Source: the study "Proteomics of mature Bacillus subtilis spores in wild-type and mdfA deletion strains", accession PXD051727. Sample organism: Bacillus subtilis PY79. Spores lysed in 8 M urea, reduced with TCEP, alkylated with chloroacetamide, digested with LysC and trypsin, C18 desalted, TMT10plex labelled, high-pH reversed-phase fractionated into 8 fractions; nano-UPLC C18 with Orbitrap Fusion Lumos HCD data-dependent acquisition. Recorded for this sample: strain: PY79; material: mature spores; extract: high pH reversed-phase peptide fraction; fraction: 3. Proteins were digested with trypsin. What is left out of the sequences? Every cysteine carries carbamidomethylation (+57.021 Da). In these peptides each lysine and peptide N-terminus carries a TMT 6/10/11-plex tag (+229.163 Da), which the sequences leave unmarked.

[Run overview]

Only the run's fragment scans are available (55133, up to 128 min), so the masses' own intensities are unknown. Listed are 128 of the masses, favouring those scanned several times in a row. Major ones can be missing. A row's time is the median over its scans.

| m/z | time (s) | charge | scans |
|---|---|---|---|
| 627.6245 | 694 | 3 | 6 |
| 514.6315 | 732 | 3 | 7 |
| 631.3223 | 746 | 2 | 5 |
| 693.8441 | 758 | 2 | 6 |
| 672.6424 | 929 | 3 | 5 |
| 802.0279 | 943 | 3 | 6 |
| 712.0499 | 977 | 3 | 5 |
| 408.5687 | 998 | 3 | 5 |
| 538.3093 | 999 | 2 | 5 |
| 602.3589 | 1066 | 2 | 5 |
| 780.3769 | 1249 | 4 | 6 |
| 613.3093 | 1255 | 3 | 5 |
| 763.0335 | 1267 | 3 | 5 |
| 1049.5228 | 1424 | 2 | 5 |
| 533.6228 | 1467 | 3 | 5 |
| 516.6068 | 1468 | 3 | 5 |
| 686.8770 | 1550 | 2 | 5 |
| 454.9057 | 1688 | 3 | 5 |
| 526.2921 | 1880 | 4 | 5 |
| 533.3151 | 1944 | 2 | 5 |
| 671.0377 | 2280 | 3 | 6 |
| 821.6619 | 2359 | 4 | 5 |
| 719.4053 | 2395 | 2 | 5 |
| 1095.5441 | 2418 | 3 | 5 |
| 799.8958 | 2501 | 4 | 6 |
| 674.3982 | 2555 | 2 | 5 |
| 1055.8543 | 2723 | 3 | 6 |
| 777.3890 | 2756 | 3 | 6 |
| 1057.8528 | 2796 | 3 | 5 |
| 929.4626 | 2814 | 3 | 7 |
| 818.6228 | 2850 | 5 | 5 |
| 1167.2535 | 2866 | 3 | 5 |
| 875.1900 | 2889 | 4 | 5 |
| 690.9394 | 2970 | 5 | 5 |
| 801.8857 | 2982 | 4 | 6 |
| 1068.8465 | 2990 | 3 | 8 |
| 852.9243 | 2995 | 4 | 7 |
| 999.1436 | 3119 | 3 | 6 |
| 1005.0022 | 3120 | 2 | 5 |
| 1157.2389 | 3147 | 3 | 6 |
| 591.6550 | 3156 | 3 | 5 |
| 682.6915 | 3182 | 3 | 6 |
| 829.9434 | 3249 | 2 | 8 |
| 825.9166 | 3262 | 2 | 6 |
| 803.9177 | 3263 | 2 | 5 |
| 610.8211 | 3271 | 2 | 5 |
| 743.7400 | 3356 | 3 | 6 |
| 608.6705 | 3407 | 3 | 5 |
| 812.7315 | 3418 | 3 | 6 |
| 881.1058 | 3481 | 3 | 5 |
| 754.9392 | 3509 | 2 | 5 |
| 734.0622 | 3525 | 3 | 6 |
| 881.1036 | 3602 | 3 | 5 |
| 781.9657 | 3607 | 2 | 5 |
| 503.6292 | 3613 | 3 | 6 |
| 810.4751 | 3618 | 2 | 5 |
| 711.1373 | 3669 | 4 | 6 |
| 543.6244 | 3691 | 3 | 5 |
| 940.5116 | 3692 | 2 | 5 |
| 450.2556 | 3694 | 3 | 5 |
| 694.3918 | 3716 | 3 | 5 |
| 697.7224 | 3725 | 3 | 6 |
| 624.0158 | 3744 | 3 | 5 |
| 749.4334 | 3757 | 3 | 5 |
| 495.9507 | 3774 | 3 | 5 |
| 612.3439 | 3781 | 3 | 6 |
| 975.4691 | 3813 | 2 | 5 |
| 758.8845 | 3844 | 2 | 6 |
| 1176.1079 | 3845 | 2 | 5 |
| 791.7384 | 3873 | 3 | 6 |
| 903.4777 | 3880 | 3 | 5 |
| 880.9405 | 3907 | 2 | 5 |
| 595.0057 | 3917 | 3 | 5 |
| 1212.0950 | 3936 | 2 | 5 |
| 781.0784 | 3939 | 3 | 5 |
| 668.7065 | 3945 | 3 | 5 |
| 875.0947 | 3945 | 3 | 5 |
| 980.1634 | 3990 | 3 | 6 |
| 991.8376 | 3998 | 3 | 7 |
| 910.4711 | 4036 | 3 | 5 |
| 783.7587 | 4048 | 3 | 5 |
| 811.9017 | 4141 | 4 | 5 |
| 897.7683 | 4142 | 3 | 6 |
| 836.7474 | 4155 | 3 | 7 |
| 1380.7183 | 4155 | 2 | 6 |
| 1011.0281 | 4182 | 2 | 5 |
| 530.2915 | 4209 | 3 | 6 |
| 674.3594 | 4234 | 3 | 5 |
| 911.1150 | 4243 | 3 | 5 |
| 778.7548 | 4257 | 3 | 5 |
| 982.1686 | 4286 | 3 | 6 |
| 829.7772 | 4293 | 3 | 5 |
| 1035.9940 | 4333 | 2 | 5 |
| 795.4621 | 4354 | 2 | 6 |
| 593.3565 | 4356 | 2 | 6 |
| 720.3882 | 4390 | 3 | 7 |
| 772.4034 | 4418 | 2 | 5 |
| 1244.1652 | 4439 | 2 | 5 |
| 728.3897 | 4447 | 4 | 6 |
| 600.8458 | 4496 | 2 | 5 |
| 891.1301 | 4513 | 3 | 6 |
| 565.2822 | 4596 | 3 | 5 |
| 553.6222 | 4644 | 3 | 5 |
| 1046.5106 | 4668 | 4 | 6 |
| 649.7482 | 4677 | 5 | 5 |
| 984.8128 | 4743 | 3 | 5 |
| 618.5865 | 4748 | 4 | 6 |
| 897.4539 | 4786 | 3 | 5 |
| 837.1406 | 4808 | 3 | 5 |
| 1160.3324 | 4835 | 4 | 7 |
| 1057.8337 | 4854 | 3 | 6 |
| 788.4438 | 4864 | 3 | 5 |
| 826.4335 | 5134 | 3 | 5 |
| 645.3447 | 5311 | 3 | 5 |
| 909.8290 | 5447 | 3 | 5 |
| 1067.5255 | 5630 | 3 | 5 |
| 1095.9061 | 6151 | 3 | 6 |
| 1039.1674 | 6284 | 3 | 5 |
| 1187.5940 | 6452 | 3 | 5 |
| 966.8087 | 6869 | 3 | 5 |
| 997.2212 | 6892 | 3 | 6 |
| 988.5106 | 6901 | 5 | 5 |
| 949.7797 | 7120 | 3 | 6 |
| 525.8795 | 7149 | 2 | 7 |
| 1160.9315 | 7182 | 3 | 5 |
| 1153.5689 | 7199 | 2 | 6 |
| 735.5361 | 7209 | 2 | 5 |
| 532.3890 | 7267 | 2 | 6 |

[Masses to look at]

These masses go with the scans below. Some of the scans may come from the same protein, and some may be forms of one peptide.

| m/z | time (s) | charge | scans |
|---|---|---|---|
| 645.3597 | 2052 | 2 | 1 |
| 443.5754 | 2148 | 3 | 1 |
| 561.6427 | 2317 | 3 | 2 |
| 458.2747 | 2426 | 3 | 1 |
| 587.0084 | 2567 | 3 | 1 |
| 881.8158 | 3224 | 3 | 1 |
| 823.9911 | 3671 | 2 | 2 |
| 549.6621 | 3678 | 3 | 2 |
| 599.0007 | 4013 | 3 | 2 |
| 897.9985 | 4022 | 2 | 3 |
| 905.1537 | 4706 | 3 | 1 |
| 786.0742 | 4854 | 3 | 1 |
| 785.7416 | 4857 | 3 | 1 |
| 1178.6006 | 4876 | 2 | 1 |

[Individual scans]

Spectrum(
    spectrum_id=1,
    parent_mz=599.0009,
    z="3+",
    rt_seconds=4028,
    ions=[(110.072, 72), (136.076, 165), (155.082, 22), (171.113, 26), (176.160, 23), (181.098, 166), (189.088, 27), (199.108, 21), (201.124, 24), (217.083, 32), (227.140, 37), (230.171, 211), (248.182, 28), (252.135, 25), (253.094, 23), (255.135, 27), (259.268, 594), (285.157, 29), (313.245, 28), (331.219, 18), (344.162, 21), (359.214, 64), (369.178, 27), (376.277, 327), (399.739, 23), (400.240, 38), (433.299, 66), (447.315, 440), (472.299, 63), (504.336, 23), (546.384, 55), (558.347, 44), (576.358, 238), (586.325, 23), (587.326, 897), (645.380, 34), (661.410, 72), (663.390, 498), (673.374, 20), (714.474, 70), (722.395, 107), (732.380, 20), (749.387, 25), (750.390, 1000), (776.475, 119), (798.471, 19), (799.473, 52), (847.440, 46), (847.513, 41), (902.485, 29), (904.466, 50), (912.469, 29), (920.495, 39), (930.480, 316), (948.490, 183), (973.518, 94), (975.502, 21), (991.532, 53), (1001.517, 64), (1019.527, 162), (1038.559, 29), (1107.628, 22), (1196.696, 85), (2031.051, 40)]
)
Top candidate: ELDYPTALSEAK
Assignment confidence: confident
Assignments: 750.390 is b4; 587.326 is b3; 663.390 is y4; 447.315 is y2; 376.277 is y1; 930.480 is b6-H2O; 576.358 is y3; 230.171 is cleaved tag; 948.490 is b6; 181.098 is int. PT-H2O; 136.076 is immonium Y; 1019.527 is b7; 776.475 is y5; 722.395 is a4; 359.214 is b1; 1001.517 is b7-H2O; 472.299 is b2; 991.532 is a7; 847.440 is b5; 558.347 is y3-H2O; 847.513 is y6; 920.495 is a6; 645.380 is y4-H2O; 217.083 is int. SE; 189.088 is int. SE-CO; 171.113 is int. PT-CO; 201.124 is int. LS; 199.108 is int. PT; 732.380 is b4-H2O; 331.219 is a1

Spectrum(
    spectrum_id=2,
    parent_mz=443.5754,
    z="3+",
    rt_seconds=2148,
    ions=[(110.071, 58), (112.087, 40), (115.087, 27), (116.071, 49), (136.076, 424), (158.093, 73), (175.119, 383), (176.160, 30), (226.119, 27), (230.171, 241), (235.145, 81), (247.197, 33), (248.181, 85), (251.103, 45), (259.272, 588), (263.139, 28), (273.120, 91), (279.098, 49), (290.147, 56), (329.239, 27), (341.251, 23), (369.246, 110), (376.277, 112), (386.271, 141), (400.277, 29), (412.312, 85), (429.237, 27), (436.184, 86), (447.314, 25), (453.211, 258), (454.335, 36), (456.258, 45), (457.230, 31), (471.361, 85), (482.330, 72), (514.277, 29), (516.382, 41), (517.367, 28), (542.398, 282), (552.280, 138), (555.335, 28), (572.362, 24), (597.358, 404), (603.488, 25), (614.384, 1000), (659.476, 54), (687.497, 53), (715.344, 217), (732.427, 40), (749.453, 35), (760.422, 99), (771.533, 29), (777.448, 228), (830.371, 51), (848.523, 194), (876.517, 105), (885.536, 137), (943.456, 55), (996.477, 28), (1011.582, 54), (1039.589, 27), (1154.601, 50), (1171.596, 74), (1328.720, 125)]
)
Top candidate: RLDYVYDR
Assignment confidence: confident
Assignments: 614.384 is b3; 136.076 is immonium Y; 597.358 is b3-NH3; 175.119 is y1; 453.211 is y3; 230.171 is cleaved tag; 777.448 is b4; 715.344 is y5; 848.523 is a5; 386.271 is b1; 552.280 is y4; 1328.720 is p; 876.517 is b5; 760.422 is b4-NH3; 273.120 is y2-NH3; 436.184 is y3-NH3; 471.361 is a2; 235.145 is int. YV-CO; 158.093 is y1-NH3; 482.330 is b2-NH3; 290.147 is y2; 943.456 is y7; 1011.582 is a6; 830.371 is y6; 1154.601 is b7; 279.098 is int. DY; 251.103 is int. DY-CO; 112.087 is immonium R-NH3; 749.453 is a4; 263.139 is int. YV; 1039.589 is b6

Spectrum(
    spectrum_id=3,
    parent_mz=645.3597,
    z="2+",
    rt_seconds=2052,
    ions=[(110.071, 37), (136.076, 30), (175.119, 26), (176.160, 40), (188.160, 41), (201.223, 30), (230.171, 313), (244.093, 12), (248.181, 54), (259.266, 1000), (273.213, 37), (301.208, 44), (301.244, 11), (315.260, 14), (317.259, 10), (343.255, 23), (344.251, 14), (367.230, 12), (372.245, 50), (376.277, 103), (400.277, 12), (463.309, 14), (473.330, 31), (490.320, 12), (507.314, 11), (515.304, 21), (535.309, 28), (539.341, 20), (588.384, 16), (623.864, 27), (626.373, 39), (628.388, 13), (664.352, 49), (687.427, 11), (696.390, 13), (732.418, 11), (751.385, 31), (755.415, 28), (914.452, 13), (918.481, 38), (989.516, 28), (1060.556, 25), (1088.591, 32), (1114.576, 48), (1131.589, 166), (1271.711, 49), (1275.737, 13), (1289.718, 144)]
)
Top candidate: AAYESYK
Assignment confidence: confident
Assignments: 230.171 is cleaved tag; 1289.718 is p; 376.277 is y1; 372.245 is b2; 664.352 is b4; 301.208 is b1; 626.373 is y3; 918.481 is y5; 273.213 is a1; 751.385 is b5; 136.076 is immonium Y; 755.415 is y4; 535.309 is b3; 989.516 is y6; 539.341 is y2; 344.251 is a2; 914.452 is b6; 507.314 is a3

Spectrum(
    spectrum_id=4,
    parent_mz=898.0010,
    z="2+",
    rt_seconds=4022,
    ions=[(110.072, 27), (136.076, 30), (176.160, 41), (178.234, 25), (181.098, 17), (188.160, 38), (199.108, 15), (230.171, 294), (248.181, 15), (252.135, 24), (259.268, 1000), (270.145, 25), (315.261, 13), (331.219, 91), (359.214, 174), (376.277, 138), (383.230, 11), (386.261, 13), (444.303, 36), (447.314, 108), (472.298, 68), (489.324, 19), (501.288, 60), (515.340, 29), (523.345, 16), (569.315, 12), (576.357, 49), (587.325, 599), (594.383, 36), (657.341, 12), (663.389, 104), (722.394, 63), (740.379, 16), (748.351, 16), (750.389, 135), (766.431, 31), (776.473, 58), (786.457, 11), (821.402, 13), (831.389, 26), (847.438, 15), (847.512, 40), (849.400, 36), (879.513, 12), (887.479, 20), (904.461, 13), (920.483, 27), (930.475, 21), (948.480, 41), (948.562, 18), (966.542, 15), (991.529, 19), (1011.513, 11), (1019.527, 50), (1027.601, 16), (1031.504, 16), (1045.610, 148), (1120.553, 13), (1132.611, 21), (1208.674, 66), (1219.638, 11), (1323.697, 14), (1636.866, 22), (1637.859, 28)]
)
Same neutral mass as scan 1, at another charge and at about the same time. Recurring here: scan 1's b5, b7, y1, y2, y3, y4, y5 and y6.
Top candidate: ELDYPTALSEAK
Assignment confidence: confident
Assignments: 587.325 is b3; 230.171 is cleaved tag; 359.214 is b1; 1045.610 is y8; 376.277 is y1; 750.389 is b4; 447.314 is y2; 663.389 is y4; 331.219 is a1; 472.298 is b2; 1208.674 is y9; 722.394 is a4; 776.473 is y5; 1019.527 is b7; 576.357 is y3; 847.512 is y6; 444.303 is a2; 136.076 is immonium Y; 270.145 is int. PTA; 252.135 is int. PTA-H2O; 1132.611 is b8; 930.475 is b6-H2O; 991.529 is a7; 948.562 is y7; 181.098 is int. PT-H2O; 1027.601 is y8-H2O; 199.108 is int. PT; 847.438 is b5; 1323.697 is y10; 569.315 is b3-H2O; 383.230 is int. PTAL; 1219.638 is b9

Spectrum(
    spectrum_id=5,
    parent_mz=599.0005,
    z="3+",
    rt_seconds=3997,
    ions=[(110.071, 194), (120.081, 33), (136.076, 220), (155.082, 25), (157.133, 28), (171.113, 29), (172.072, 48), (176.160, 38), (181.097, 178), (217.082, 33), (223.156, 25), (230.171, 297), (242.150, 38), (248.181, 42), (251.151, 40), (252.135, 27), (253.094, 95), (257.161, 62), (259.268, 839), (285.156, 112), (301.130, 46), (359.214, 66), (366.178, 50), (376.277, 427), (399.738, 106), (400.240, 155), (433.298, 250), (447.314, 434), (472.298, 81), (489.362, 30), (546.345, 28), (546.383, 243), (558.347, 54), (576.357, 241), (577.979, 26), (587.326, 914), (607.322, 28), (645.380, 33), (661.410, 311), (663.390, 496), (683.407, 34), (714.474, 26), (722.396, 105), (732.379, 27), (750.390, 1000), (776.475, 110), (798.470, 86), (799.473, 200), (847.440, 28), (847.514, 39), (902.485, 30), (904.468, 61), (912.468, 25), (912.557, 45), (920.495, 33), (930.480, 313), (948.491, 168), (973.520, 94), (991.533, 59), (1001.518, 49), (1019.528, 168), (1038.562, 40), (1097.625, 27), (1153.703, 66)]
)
The same precursor as scan 1. The peaks in common include scan 1's b6, b7, y1, y2, y3, y4, y5 and y6.
Top candidate: ELDYPTALSEAK
Assignment confidence: confident
Assignments: 750.390 is b4; 587.326 is b3; 663.390 is y4; 447.314 is y2; 376.277 is y1; 930.480 is b6-H2O; 230.171 is cleaved tag; 576.357 is y3; 136.076 is immonium Y; 948.491 is b6; 1019.528 is b7; 776.475 is y5; 722.396 is a4; 472.298 is b2; 359.214 is b1; 991.533 is a7; 558.347 is y3-H2O; 1001.518 is b7-H2O; 847.514 is y6; 920.495 is a6; 217.082 is int. SE; 645.380 is y4-H2O; 847.440 is b5; 732.379 is b4-H2O

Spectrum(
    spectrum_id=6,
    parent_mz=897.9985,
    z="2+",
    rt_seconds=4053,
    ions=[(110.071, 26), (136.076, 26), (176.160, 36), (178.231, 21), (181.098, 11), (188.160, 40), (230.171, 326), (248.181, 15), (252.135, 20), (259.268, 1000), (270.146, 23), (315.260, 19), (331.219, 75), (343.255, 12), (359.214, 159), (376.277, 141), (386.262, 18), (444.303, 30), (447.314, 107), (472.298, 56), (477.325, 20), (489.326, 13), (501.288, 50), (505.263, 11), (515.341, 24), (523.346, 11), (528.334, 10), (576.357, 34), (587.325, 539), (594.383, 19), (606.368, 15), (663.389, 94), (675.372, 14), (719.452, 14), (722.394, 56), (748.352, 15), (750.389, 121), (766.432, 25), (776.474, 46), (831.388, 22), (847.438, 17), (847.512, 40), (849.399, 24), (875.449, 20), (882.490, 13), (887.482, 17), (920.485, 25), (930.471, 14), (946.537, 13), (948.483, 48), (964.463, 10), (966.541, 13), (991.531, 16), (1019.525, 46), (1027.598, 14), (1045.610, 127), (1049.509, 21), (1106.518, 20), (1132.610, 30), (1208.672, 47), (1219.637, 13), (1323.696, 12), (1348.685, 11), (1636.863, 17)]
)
The same neutral mass as scan 1, at another charge and at about the same time. Shared peaks include that scan's b6, b7, y1, y2, y3, y4, y5 and y6.
Top candidate: ELDYPTALSEAK
Assignment confidence: confident
Assignments: 587.325 is b3; 230.171 is cleaved tag; 359.214 is b1; 376.277 is y1; 1045.610 is y8; 750.389 is b4; 447.314 is y2; 663.389 is y4; 331.219 is a1; 722.394 is a4; 472.298 is b2; 948.483 is b6; 1208.672 is y9; 776.474 is y5; 1019.525 is b7; 847.512 is y6; 576.357 is y3; 1132.610 is b8; 444.303 is a2; 136.076 is immonium Y; 270.146 is int. PTA; 252.135 is int. PTA-H2O; 847.438 is b5; 991.531 is a7; 930.471 is b6-H2O; 1027.598 is y8-H2O; 1219.637 is b9; 1323.696 is y10; 1348.685 is b10

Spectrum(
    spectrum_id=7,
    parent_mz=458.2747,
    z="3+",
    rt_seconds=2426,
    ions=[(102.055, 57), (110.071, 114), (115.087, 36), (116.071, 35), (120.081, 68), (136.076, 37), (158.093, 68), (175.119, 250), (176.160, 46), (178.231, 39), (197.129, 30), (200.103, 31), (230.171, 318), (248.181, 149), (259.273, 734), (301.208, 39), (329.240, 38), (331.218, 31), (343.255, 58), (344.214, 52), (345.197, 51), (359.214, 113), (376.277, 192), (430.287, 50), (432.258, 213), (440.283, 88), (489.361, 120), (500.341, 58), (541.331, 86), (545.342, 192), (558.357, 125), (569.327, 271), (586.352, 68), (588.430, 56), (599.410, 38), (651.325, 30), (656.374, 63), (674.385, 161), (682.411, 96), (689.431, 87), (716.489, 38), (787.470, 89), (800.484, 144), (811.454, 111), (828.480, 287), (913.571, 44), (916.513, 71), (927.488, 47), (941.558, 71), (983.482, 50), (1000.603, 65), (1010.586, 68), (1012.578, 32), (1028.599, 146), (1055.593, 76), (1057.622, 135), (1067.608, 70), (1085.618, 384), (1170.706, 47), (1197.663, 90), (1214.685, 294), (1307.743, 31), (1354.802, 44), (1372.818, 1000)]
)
Top candidate: AREIEISGIR
Assignment confidence: confident
Assignments: 1372.818 is p; 1085.618 is b8; 230.171 is cleaved tag; 828.480 is b5; 569.327 is b3-NH3; 175.119 is y1; 432.258 is y4; 545.342 is y5; 674.385 is y6; 1028.599 is b7; 800.484 is a5; 1057.622 is a8; 558.357 is a3; 811.454 is b5-NH3; 682.411 is b4-NH3; 787.470 is y7; 440.283 is b2-NH3; 1055.593 is y9-NH3; 941.558 is b6; 916.513 is y8; 1067.608 is b8-H2O; 158.093 is y1-NH3; 1010.586 is b7-H2O; 586.352 is b3; 1000.603 is a7; 656.374 is y6-H2O; 102.055 is immonium E; 913.571 is a6; 301.208 is b1

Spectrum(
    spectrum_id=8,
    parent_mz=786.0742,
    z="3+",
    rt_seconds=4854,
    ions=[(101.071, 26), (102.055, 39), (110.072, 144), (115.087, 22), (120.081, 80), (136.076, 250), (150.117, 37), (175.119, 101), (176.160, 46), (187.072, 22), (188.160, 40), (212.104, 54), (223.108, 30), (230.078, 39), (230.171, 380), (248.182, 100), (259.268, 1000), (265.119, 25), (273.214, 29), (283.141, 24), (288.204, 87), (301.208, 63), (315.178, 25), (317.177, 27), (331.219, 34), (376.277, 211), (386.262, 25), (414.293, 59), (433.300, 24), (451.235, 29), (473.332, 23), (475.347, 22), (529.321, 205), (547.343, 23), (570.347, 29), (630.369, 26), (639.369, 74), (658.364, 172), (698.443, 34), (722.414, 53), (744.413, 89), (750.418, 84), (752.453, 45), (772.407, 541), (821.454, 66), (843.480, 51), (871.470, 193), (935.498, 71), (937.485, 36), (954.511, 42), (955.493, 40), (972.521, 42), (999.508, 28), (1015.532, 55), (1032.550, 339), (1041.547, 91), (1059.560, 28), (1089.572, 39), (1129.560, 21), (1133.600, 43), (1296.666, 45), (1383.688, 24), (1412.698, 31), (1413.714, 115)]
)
Top candidate: AIDENVTSYTPNAGYLELR with an M+1 precursor
Assignment confidence: confident
Assignments: 772.407 is b5; 230.171 is cleaved tag; 1032.550 is y9; 136.076 is immonium Y; 529.321 is b3; 871.470 is b6; 658.364 is b4; 175.119 is y1; 1041.547 is b8-H2O; 744.413 is a5; 288.204 is y2; 750.418 is y6; 935.498 is y8; 821.454 is y7; 301.208 is b1; 414.293 is b2; 1015.532 is y9-NH3; 212.104 is int. PN; 843.480 is a6; 1296.666 is y11; 1133.600 is y10; 972.521 is b7; 954.511 is b7-H2O; 955.493 is b7-NH3; 102.055 is immonium E; 273.214 is a1; 1059.560 is b8; 630.369 is a4; 265.119 is int. YT; 283.141 is int. PNA; 1383.688 is y12

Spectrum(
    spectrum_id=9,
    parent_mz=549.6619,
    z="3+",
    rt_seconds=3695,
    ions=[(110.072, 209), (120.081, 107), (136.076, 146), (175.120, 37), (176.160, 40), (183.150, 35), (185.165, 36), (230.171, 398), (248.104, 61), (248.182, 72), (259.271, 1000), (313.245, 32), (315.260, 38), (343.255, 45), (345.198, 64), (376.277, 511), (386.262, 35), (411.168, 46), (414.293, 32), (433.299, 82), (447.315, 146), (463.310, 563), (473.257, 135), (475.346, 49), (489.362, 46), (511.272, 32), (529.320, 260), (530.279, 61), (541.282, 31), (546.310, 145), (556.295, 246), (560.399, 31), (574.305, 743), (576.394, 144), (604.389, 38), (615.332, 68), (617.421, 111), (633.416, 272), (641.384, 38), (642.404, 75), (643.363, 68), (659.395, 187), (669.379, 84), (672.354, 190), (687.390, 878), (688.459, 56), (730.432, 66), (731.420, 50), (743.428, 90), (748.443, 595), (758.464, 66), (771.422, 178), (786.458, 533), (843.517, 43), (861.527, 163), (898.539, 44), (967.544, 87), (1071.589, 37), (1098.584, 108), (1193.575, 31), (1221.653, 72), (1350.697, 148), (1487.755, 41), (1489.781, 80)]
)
Top candidate: DQTIVIN[Deamidated]GLSK
Assignment confidence: confident
Assignments: 687.390 is b4; 574.305 is b3; 748.443 is y5; 463.310 is y2; 786.458 is b5; 376.277 is y1; 230.171 is cleaved tag; 633.416 is y4; 556.295 is b3-H2O; 659.395 is a4; 861.527 is y6; 546.310 is a3; 576.394 is y3; 473.257 is b2; 669.379 is b4-H2O; 758.464 is a5; 730.432 is y5-H2O; 345.198 is b1; 731.420 is y5-NH3; 843.517 is y6-H2O; 1071.589 is b8

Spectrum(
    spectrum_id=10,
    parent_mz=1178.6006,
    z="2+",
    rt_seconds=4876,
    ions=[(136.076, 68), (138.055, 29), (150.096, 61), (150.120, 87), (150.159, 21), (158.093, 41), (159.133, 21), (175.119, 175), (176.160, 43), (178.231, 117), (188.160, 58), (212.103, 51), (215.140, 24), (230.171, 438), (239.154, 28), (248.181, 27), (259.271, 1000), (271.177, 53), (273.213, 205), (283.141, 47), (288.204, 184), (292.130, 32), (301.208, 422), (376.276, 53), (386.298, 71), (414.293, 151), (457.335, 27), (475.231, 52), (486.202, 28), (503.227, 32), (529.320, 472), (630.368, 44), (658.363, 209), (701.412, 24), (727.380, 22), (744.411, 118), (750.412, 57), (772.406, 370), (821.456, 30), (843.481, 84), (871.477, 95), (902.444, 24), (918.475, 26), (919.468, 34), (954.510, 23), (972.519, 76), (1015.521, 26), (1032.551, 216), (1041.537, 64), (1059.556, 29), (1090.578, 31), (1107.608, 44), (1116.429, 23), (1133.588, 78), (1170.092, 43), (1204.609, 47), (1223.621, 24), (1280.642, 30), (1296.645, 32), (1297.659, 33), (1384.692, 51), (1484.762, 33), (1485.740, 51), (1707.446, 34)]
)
Top candidate: AIDENVTSYTPNAGYLELR with an M+1 precursor
Assignment confidence: leaning
Assignments: 529.320 is b3; 230.171 is cleaved tag; 301.208 is b1; 772.406 is b5; 1032.551 is y9; 658.363 is b4; 273.213 is a1; 288.204 is y2; 175.119 is y1; 414.293 is b2; 744.411 is a5; 871.477 is b6; 843.481 is a6; 1133.588 is y10; 972.519 is b7; 386.298 is a2; 136.076 is immonium Y; 1041.537 is b8-H2O; 750.412 is y6; 271.177 is y2-NH3; 212.103 is int. PN; 283.141 is int. PNA; 1204.609 is b9-H2O; 630.368 is a4; 158.093 is y1-NH3; 1484.762 is y13; 1297.659 is y11 iso1; 503.227 is int. PNAGY; 1296.645 is y11; 292.130 is int. AGY; 821.456 is y7; 1059.556 is b8; 1015.521 is y9-NH3; 918.475 is y8-NH3; 954.510 is b7-H2O

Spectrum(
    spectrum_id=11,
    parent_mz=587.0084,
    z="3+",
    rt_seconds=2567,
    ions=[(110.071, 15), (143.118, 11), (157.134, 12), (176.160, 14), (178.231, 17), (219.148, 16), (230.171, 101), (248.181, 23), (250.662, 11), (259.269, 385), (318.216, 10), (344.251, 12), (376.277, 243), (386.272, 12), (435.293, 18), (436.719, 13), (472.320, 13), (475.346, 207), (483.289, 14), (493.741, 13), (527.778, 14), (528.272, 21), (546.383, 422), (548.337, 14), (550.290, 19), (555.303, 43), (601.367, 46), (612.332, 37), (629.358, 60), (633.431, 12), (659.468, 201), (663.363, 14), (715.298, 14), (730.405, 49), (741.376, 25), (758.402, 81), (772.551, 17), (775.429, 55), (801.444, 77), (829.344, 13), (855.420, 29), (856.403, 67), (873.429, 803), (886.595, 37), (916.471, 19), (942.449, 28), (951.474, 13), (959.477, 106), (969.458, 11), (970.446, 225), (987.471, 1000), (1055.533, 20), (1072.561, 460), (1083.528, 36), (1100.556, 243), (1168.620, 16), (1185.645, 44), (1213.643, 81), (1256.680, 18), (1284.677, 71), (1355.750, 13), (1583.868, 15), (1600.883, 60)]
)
Top candidate: RNEEDNIIAVK
Assignment confidence: confident
Assignments: 987.471 is b6; 873.429 is b5; 1072.561 is a7; 546.383 is y3; 1100.556 is b7; 376.277 is y1; 970.446 is b6-NH3; 475.346 is y2; 659.468 is y4; 959.477 is a6; 230.171 is cleaved tag; 758.402 is b4; 1213.643 is b8; 1284.677 is b9; 856.403 is b5-NH3; 629.358 is b3; 730.405 is a4; 601.367 is a3; 1185.645 is a8; 886.595 is y6; 612.332 is b3-NH3; 1083.528 is b7-NH3; 855.420 is b5-H2O; 741.376 is b4-NH3; 1256.680 is a9; 772.551 is y5; 483.289 is b2-NH3; 472.320 is a2; 1355.750 is y10-H2O; 386.272 is b1; 969.458 is b6-H2O; 250.662 is b2^2+

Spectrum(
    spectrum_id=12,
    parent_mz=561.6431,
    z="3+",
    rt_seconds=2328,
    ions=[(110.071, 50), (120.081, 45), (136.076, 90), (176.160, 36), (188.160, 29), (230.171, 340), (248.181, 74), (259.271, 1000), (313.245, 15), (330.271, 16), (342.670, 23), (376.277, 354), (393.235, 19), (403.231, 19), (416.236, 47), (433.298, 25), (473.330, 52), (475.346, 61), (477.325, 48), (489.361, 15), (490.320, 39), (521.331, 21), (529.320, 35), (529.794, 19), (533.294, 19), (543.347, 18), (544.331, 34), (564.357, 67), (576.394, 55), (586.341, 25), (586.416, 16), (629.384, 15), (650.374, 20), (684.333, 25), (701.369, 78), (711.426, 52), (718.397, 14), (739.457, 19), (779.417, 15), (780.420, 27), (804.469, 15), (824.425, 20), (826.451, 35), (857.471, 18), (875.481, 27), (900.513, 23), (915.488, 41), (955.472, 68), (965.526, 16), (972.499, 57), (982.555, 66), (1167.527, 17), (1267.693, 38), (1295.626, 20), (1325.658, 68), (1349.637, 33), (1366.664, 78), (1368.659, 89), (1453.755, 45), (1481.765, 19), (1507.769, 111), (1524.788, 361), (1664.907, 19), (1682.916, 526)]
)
Top candidate: GELGDRDFSTK
Assignment confidence: confident
Assignments: 1682.916 is p; 376.277 is y1; 230.171 is cleaved tag; 701.369 is b5; 955.472 is b7-NH3; 564.357 is y3; 982.555 is y6; 972.499 is b7; 711.426 is y4; 477.325 is y2; 416.236 is b2; 120.081 is immonium F; 1267.693 is y9; 529.320 is b3; 826.451 is y5; 586.341 is b4; 857.471 is b6; 965.526 is y6-NH3

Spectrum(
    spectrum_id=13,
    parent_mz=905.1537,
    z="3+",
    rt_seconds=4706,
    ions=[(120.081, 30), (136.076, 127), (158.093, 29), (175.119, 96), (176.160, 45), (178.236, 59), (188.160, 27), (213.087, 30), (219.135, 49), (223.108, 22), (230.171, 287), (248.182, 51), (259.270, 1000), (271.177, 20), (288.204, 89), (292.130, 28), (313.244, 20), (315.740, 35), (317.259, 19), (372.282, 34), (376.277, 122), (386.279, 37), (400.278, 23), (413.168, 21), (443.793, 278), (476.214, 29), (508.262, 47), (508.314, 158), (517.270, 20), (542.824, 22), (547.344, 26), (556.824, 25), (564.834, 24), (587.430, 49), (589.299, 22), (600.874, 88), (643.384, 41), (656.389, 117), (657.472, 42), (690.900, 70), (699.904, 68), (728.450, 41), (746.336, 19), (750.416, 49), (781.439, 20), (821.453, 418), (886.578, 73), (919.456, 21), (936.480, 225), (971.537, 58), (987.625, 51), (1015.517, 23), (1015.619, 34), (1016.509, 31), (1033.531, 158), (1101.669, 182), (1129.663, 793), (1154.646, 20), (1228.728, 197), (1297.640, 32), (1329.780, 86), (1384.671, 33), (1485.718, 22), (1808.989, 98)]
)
Top candidate: KAIDENVTSYTPN[Deamidated]AGYLELR
Assignment confidence: confident
Assignments: 1129.663 is b6; 821.453 is y7; 230.171 is cleaved tag; 443.793 is b4^2+; 936.480 is y8; 1228.728 is b7; 1101.669 is a6; 1033.531 is y9; 508.314 is b5^2+; 136.076 is immonium Y; 656.389 is b8-H2O^2+; 175.119 is y1; 288.204 is y2; 1329.780 is b8; 886.578 is b4; 699.904 is b9-H2O^2+; 987.625 is a5; 587.430 is b1; 750.416 is y6; 508.262 is y9-H2O^2+; 386.279 is b3^2+; 1015.619 is b5; 1384.671 is y12; 1297.640 is y11; 1016.509 is y9-NH3; 213.087 is int. PN[Deamidated]; 158.093 is y1-NH3; 292.130 is int. AGY; 556.824 is b6-NH3^2+; 1015.517 is y9-H2O; 1485.718 is y13; 919.456 is y8-NH3; 781.439 is b10-H2O^2+; 517.270 is y9^2+; 271.177 is y2-NH3

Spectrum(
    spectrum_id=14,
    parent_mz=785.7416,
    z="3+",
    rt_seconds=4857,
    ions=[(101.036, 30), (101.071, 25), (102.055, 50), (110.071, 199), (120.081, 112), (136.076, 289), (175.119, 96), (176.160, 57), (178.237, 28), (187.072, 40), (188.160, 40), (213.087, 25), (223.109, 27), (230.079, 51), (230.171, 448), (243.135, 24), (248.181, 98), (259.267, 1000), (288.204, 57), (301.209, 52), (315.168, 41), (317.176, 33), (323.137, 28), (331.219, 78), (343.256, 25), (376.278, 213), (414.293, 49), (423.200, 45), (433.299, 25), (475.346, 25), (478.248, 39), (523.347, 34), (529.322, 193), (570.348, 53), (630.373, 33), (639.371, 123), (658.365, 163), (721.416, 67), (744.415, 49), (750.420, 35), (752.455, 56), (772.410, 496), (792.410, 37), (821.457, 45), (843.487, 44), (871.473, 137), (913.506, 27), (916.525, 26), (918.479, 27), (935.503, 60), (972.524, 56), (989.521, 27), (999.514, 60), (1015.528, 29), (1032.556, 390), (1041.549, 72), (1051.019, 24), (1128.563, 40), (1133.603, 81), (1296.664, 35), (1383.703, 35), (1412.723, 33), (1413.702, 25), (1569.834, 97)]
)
Compared with scan 13, this peptide measures about 358.24 Da lighter. Recurring here: scan 13's y1, y2, y6 and y7.
Top candidate: AIDENVTSYTPNAGYLELR
Assignment confidence: confident
Assignments: 772.410 is b5; 230.171 is cleaved tag; 1032.556 is y9; 136.076 is immonium Y; 529.322 is b3; 658.365 is b4; 871.473 is b6; 175.119 is y1; 1133.603 is y10; 1041.549 is b8-H2O; 935.503 is y8; 288.204 is y2; 972.524 is b7; 301.209 is b1; 102.055 is immonium E; 744.415 is a5; 414.293 is b2; 821.457 is y7; 843.487 is a6; 315.168 is int. NVT; 792.410 is y14^2+; 1296.664 is y11; 1383.703 is y12; 750.420 is y6; 630.373 is a4; 1015.528 is y9-NH3; 918.479 is y8-NH3; 243.135 is int. LE

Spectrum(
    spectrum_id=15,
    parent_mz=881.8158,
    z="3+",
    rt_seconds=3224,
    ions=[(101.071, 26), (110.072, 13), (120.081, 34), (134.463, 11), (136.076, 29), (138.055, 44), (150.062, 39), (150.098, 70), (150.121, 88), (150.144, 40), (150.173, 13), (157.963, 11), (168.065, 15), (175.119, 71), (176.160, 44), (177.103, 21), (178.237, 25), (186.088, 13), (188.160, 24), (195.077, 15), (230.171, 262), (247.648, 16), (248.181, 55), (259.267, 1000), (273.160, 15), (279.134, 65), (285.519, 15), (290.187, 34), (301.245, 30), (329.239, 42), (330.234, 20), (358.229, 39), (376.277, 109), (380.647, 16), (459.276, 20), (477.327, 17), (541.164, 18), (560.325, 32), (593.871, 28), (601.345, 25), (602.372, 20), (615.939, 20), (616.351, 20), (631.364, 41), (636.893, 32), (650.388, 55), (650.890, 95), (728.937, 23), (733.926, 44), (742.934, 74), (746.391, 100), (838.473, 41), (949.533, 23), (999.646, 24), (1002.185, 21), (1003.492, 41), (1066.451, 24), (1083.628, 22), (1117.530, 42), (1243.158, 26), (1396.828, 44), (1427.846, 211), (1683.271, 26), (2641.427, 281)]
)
Top candidate: QTTADQENVPSGKEEIIAVR
Assignment confidence: confident
Assignments: 230.171 is cleaved tag; 1427.846 is y11; 746.391 is b5; 175.119 is y1; 1117.530 is b8; 1003.492 is b7; 631.364 is b4; 358.229 is b1; 560.325 is b3; 593.871 is y8^2+; 101.071 is immonium Q; 949.533 is y15^2+; 459.276 is b2; 330.234 is a1

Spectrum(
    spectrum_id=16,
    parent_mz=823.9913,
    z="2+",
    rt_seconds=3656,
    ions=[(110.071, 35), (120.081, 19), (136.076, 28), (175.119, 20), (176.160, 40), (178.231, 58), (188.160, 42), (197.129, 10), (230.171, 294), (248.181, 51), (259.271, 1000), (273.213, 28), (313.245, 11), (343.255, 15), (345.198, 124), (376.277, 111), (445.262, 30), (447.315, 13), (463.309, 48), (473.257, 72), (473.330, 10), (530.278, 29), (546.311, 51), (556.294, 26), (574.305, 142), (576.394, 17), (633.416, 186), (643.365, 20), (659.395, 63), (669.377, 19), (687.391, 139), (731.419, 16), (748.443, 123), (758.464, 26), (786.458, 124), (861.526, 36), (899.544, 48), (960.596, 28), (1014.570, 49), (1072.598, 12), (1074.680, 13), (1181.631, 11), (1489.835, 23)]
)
The same neutral mass as scan 9, at another charge. Recurring here: scan 9's b4, b5, y1, y2, y3, y4, y5 and y6.
Top candidate: DQTIVIN[Deamidated]GLSK
Assignment confidence: confident
Assignments: 230.171 is cleaved tag; 633.416 is y4; 574.305 is b3; 687.391 is b4; 345.198 is b1; 786.458 is b5; 748.443 is y5; 376.277 is y1; 473.257 is b2; 659.395 is a4; 546.311 is a3; 1014.570 is b7; 899.544 is b6; 463.309 is y2; 861.526 is y6; 445.262 is a2; 960.596 is y7; 556.294 is b3-H2O; 758.464 is a5; 669.377 is b4-H2O; 576.394 is y3; 731.419 is y5-NH3

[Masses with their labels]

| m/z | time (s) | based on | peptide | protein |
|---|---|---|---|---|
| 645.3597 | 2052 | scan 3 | AAYESYK | ywsA |
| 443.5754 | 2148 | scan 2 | RLDYVYDR | dapX |
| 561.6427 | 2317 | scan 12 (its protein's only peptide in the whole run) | GELGDRDFSTK | yqjN (rests on one peptide) |
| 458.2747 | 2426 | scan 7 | AREIEISGIR | dapX |
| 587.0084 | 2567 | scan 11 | RNEEDNIIAVK | ywsA |
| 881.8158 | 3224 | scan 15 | QTTADQENVPSGKEEIIAVR | ywsA |
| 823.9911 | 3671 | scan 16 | DQTIVIN[Deamidated]GLSK | dapX |
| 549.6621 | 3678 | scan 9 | DQTIVIN[Deamidated]GLSK | dapX |
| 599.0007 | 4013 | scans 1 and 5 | ELDYPTALSEAK | ywsA |
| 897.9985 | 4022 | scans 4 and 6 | ELDYPTALSEAK | ywsA |
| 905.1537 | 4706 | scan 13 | KAIDENVTSYTPN[Deamidated]AGYLELR | dapX |
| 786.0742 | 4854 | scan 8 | AIDENVTSYTPNAGYLELR with an M+1 precursor | dapX |
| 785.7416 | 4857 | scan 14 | AIDENVTSYTPNAGYLELR | dapX |
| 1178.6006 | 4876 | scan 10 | AIDENVTSYTPNAGYLELR with an M+1 precursor (uncertain) | dapX, if the peptide is right |

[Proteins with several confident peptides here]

- Scans 1, 3, 4, 5, 6, 11 and 15: 4 peptides of Uncharacterized protein YwsA (ywsA, P96728). These scans cover residues 6-12, 15-45 and 51-62 of its 98 residues.
- Scans 2, 7, 8, 9, 13, 14 and 16: 5 peptides of Probable N-acetyl-LL-diaminopimelate aminotransferase (dapX, P16524). These scans cover residues 9-18, 52-71, 221-231 and 293-300 of its 393 residues. Scan 10 may belong here too.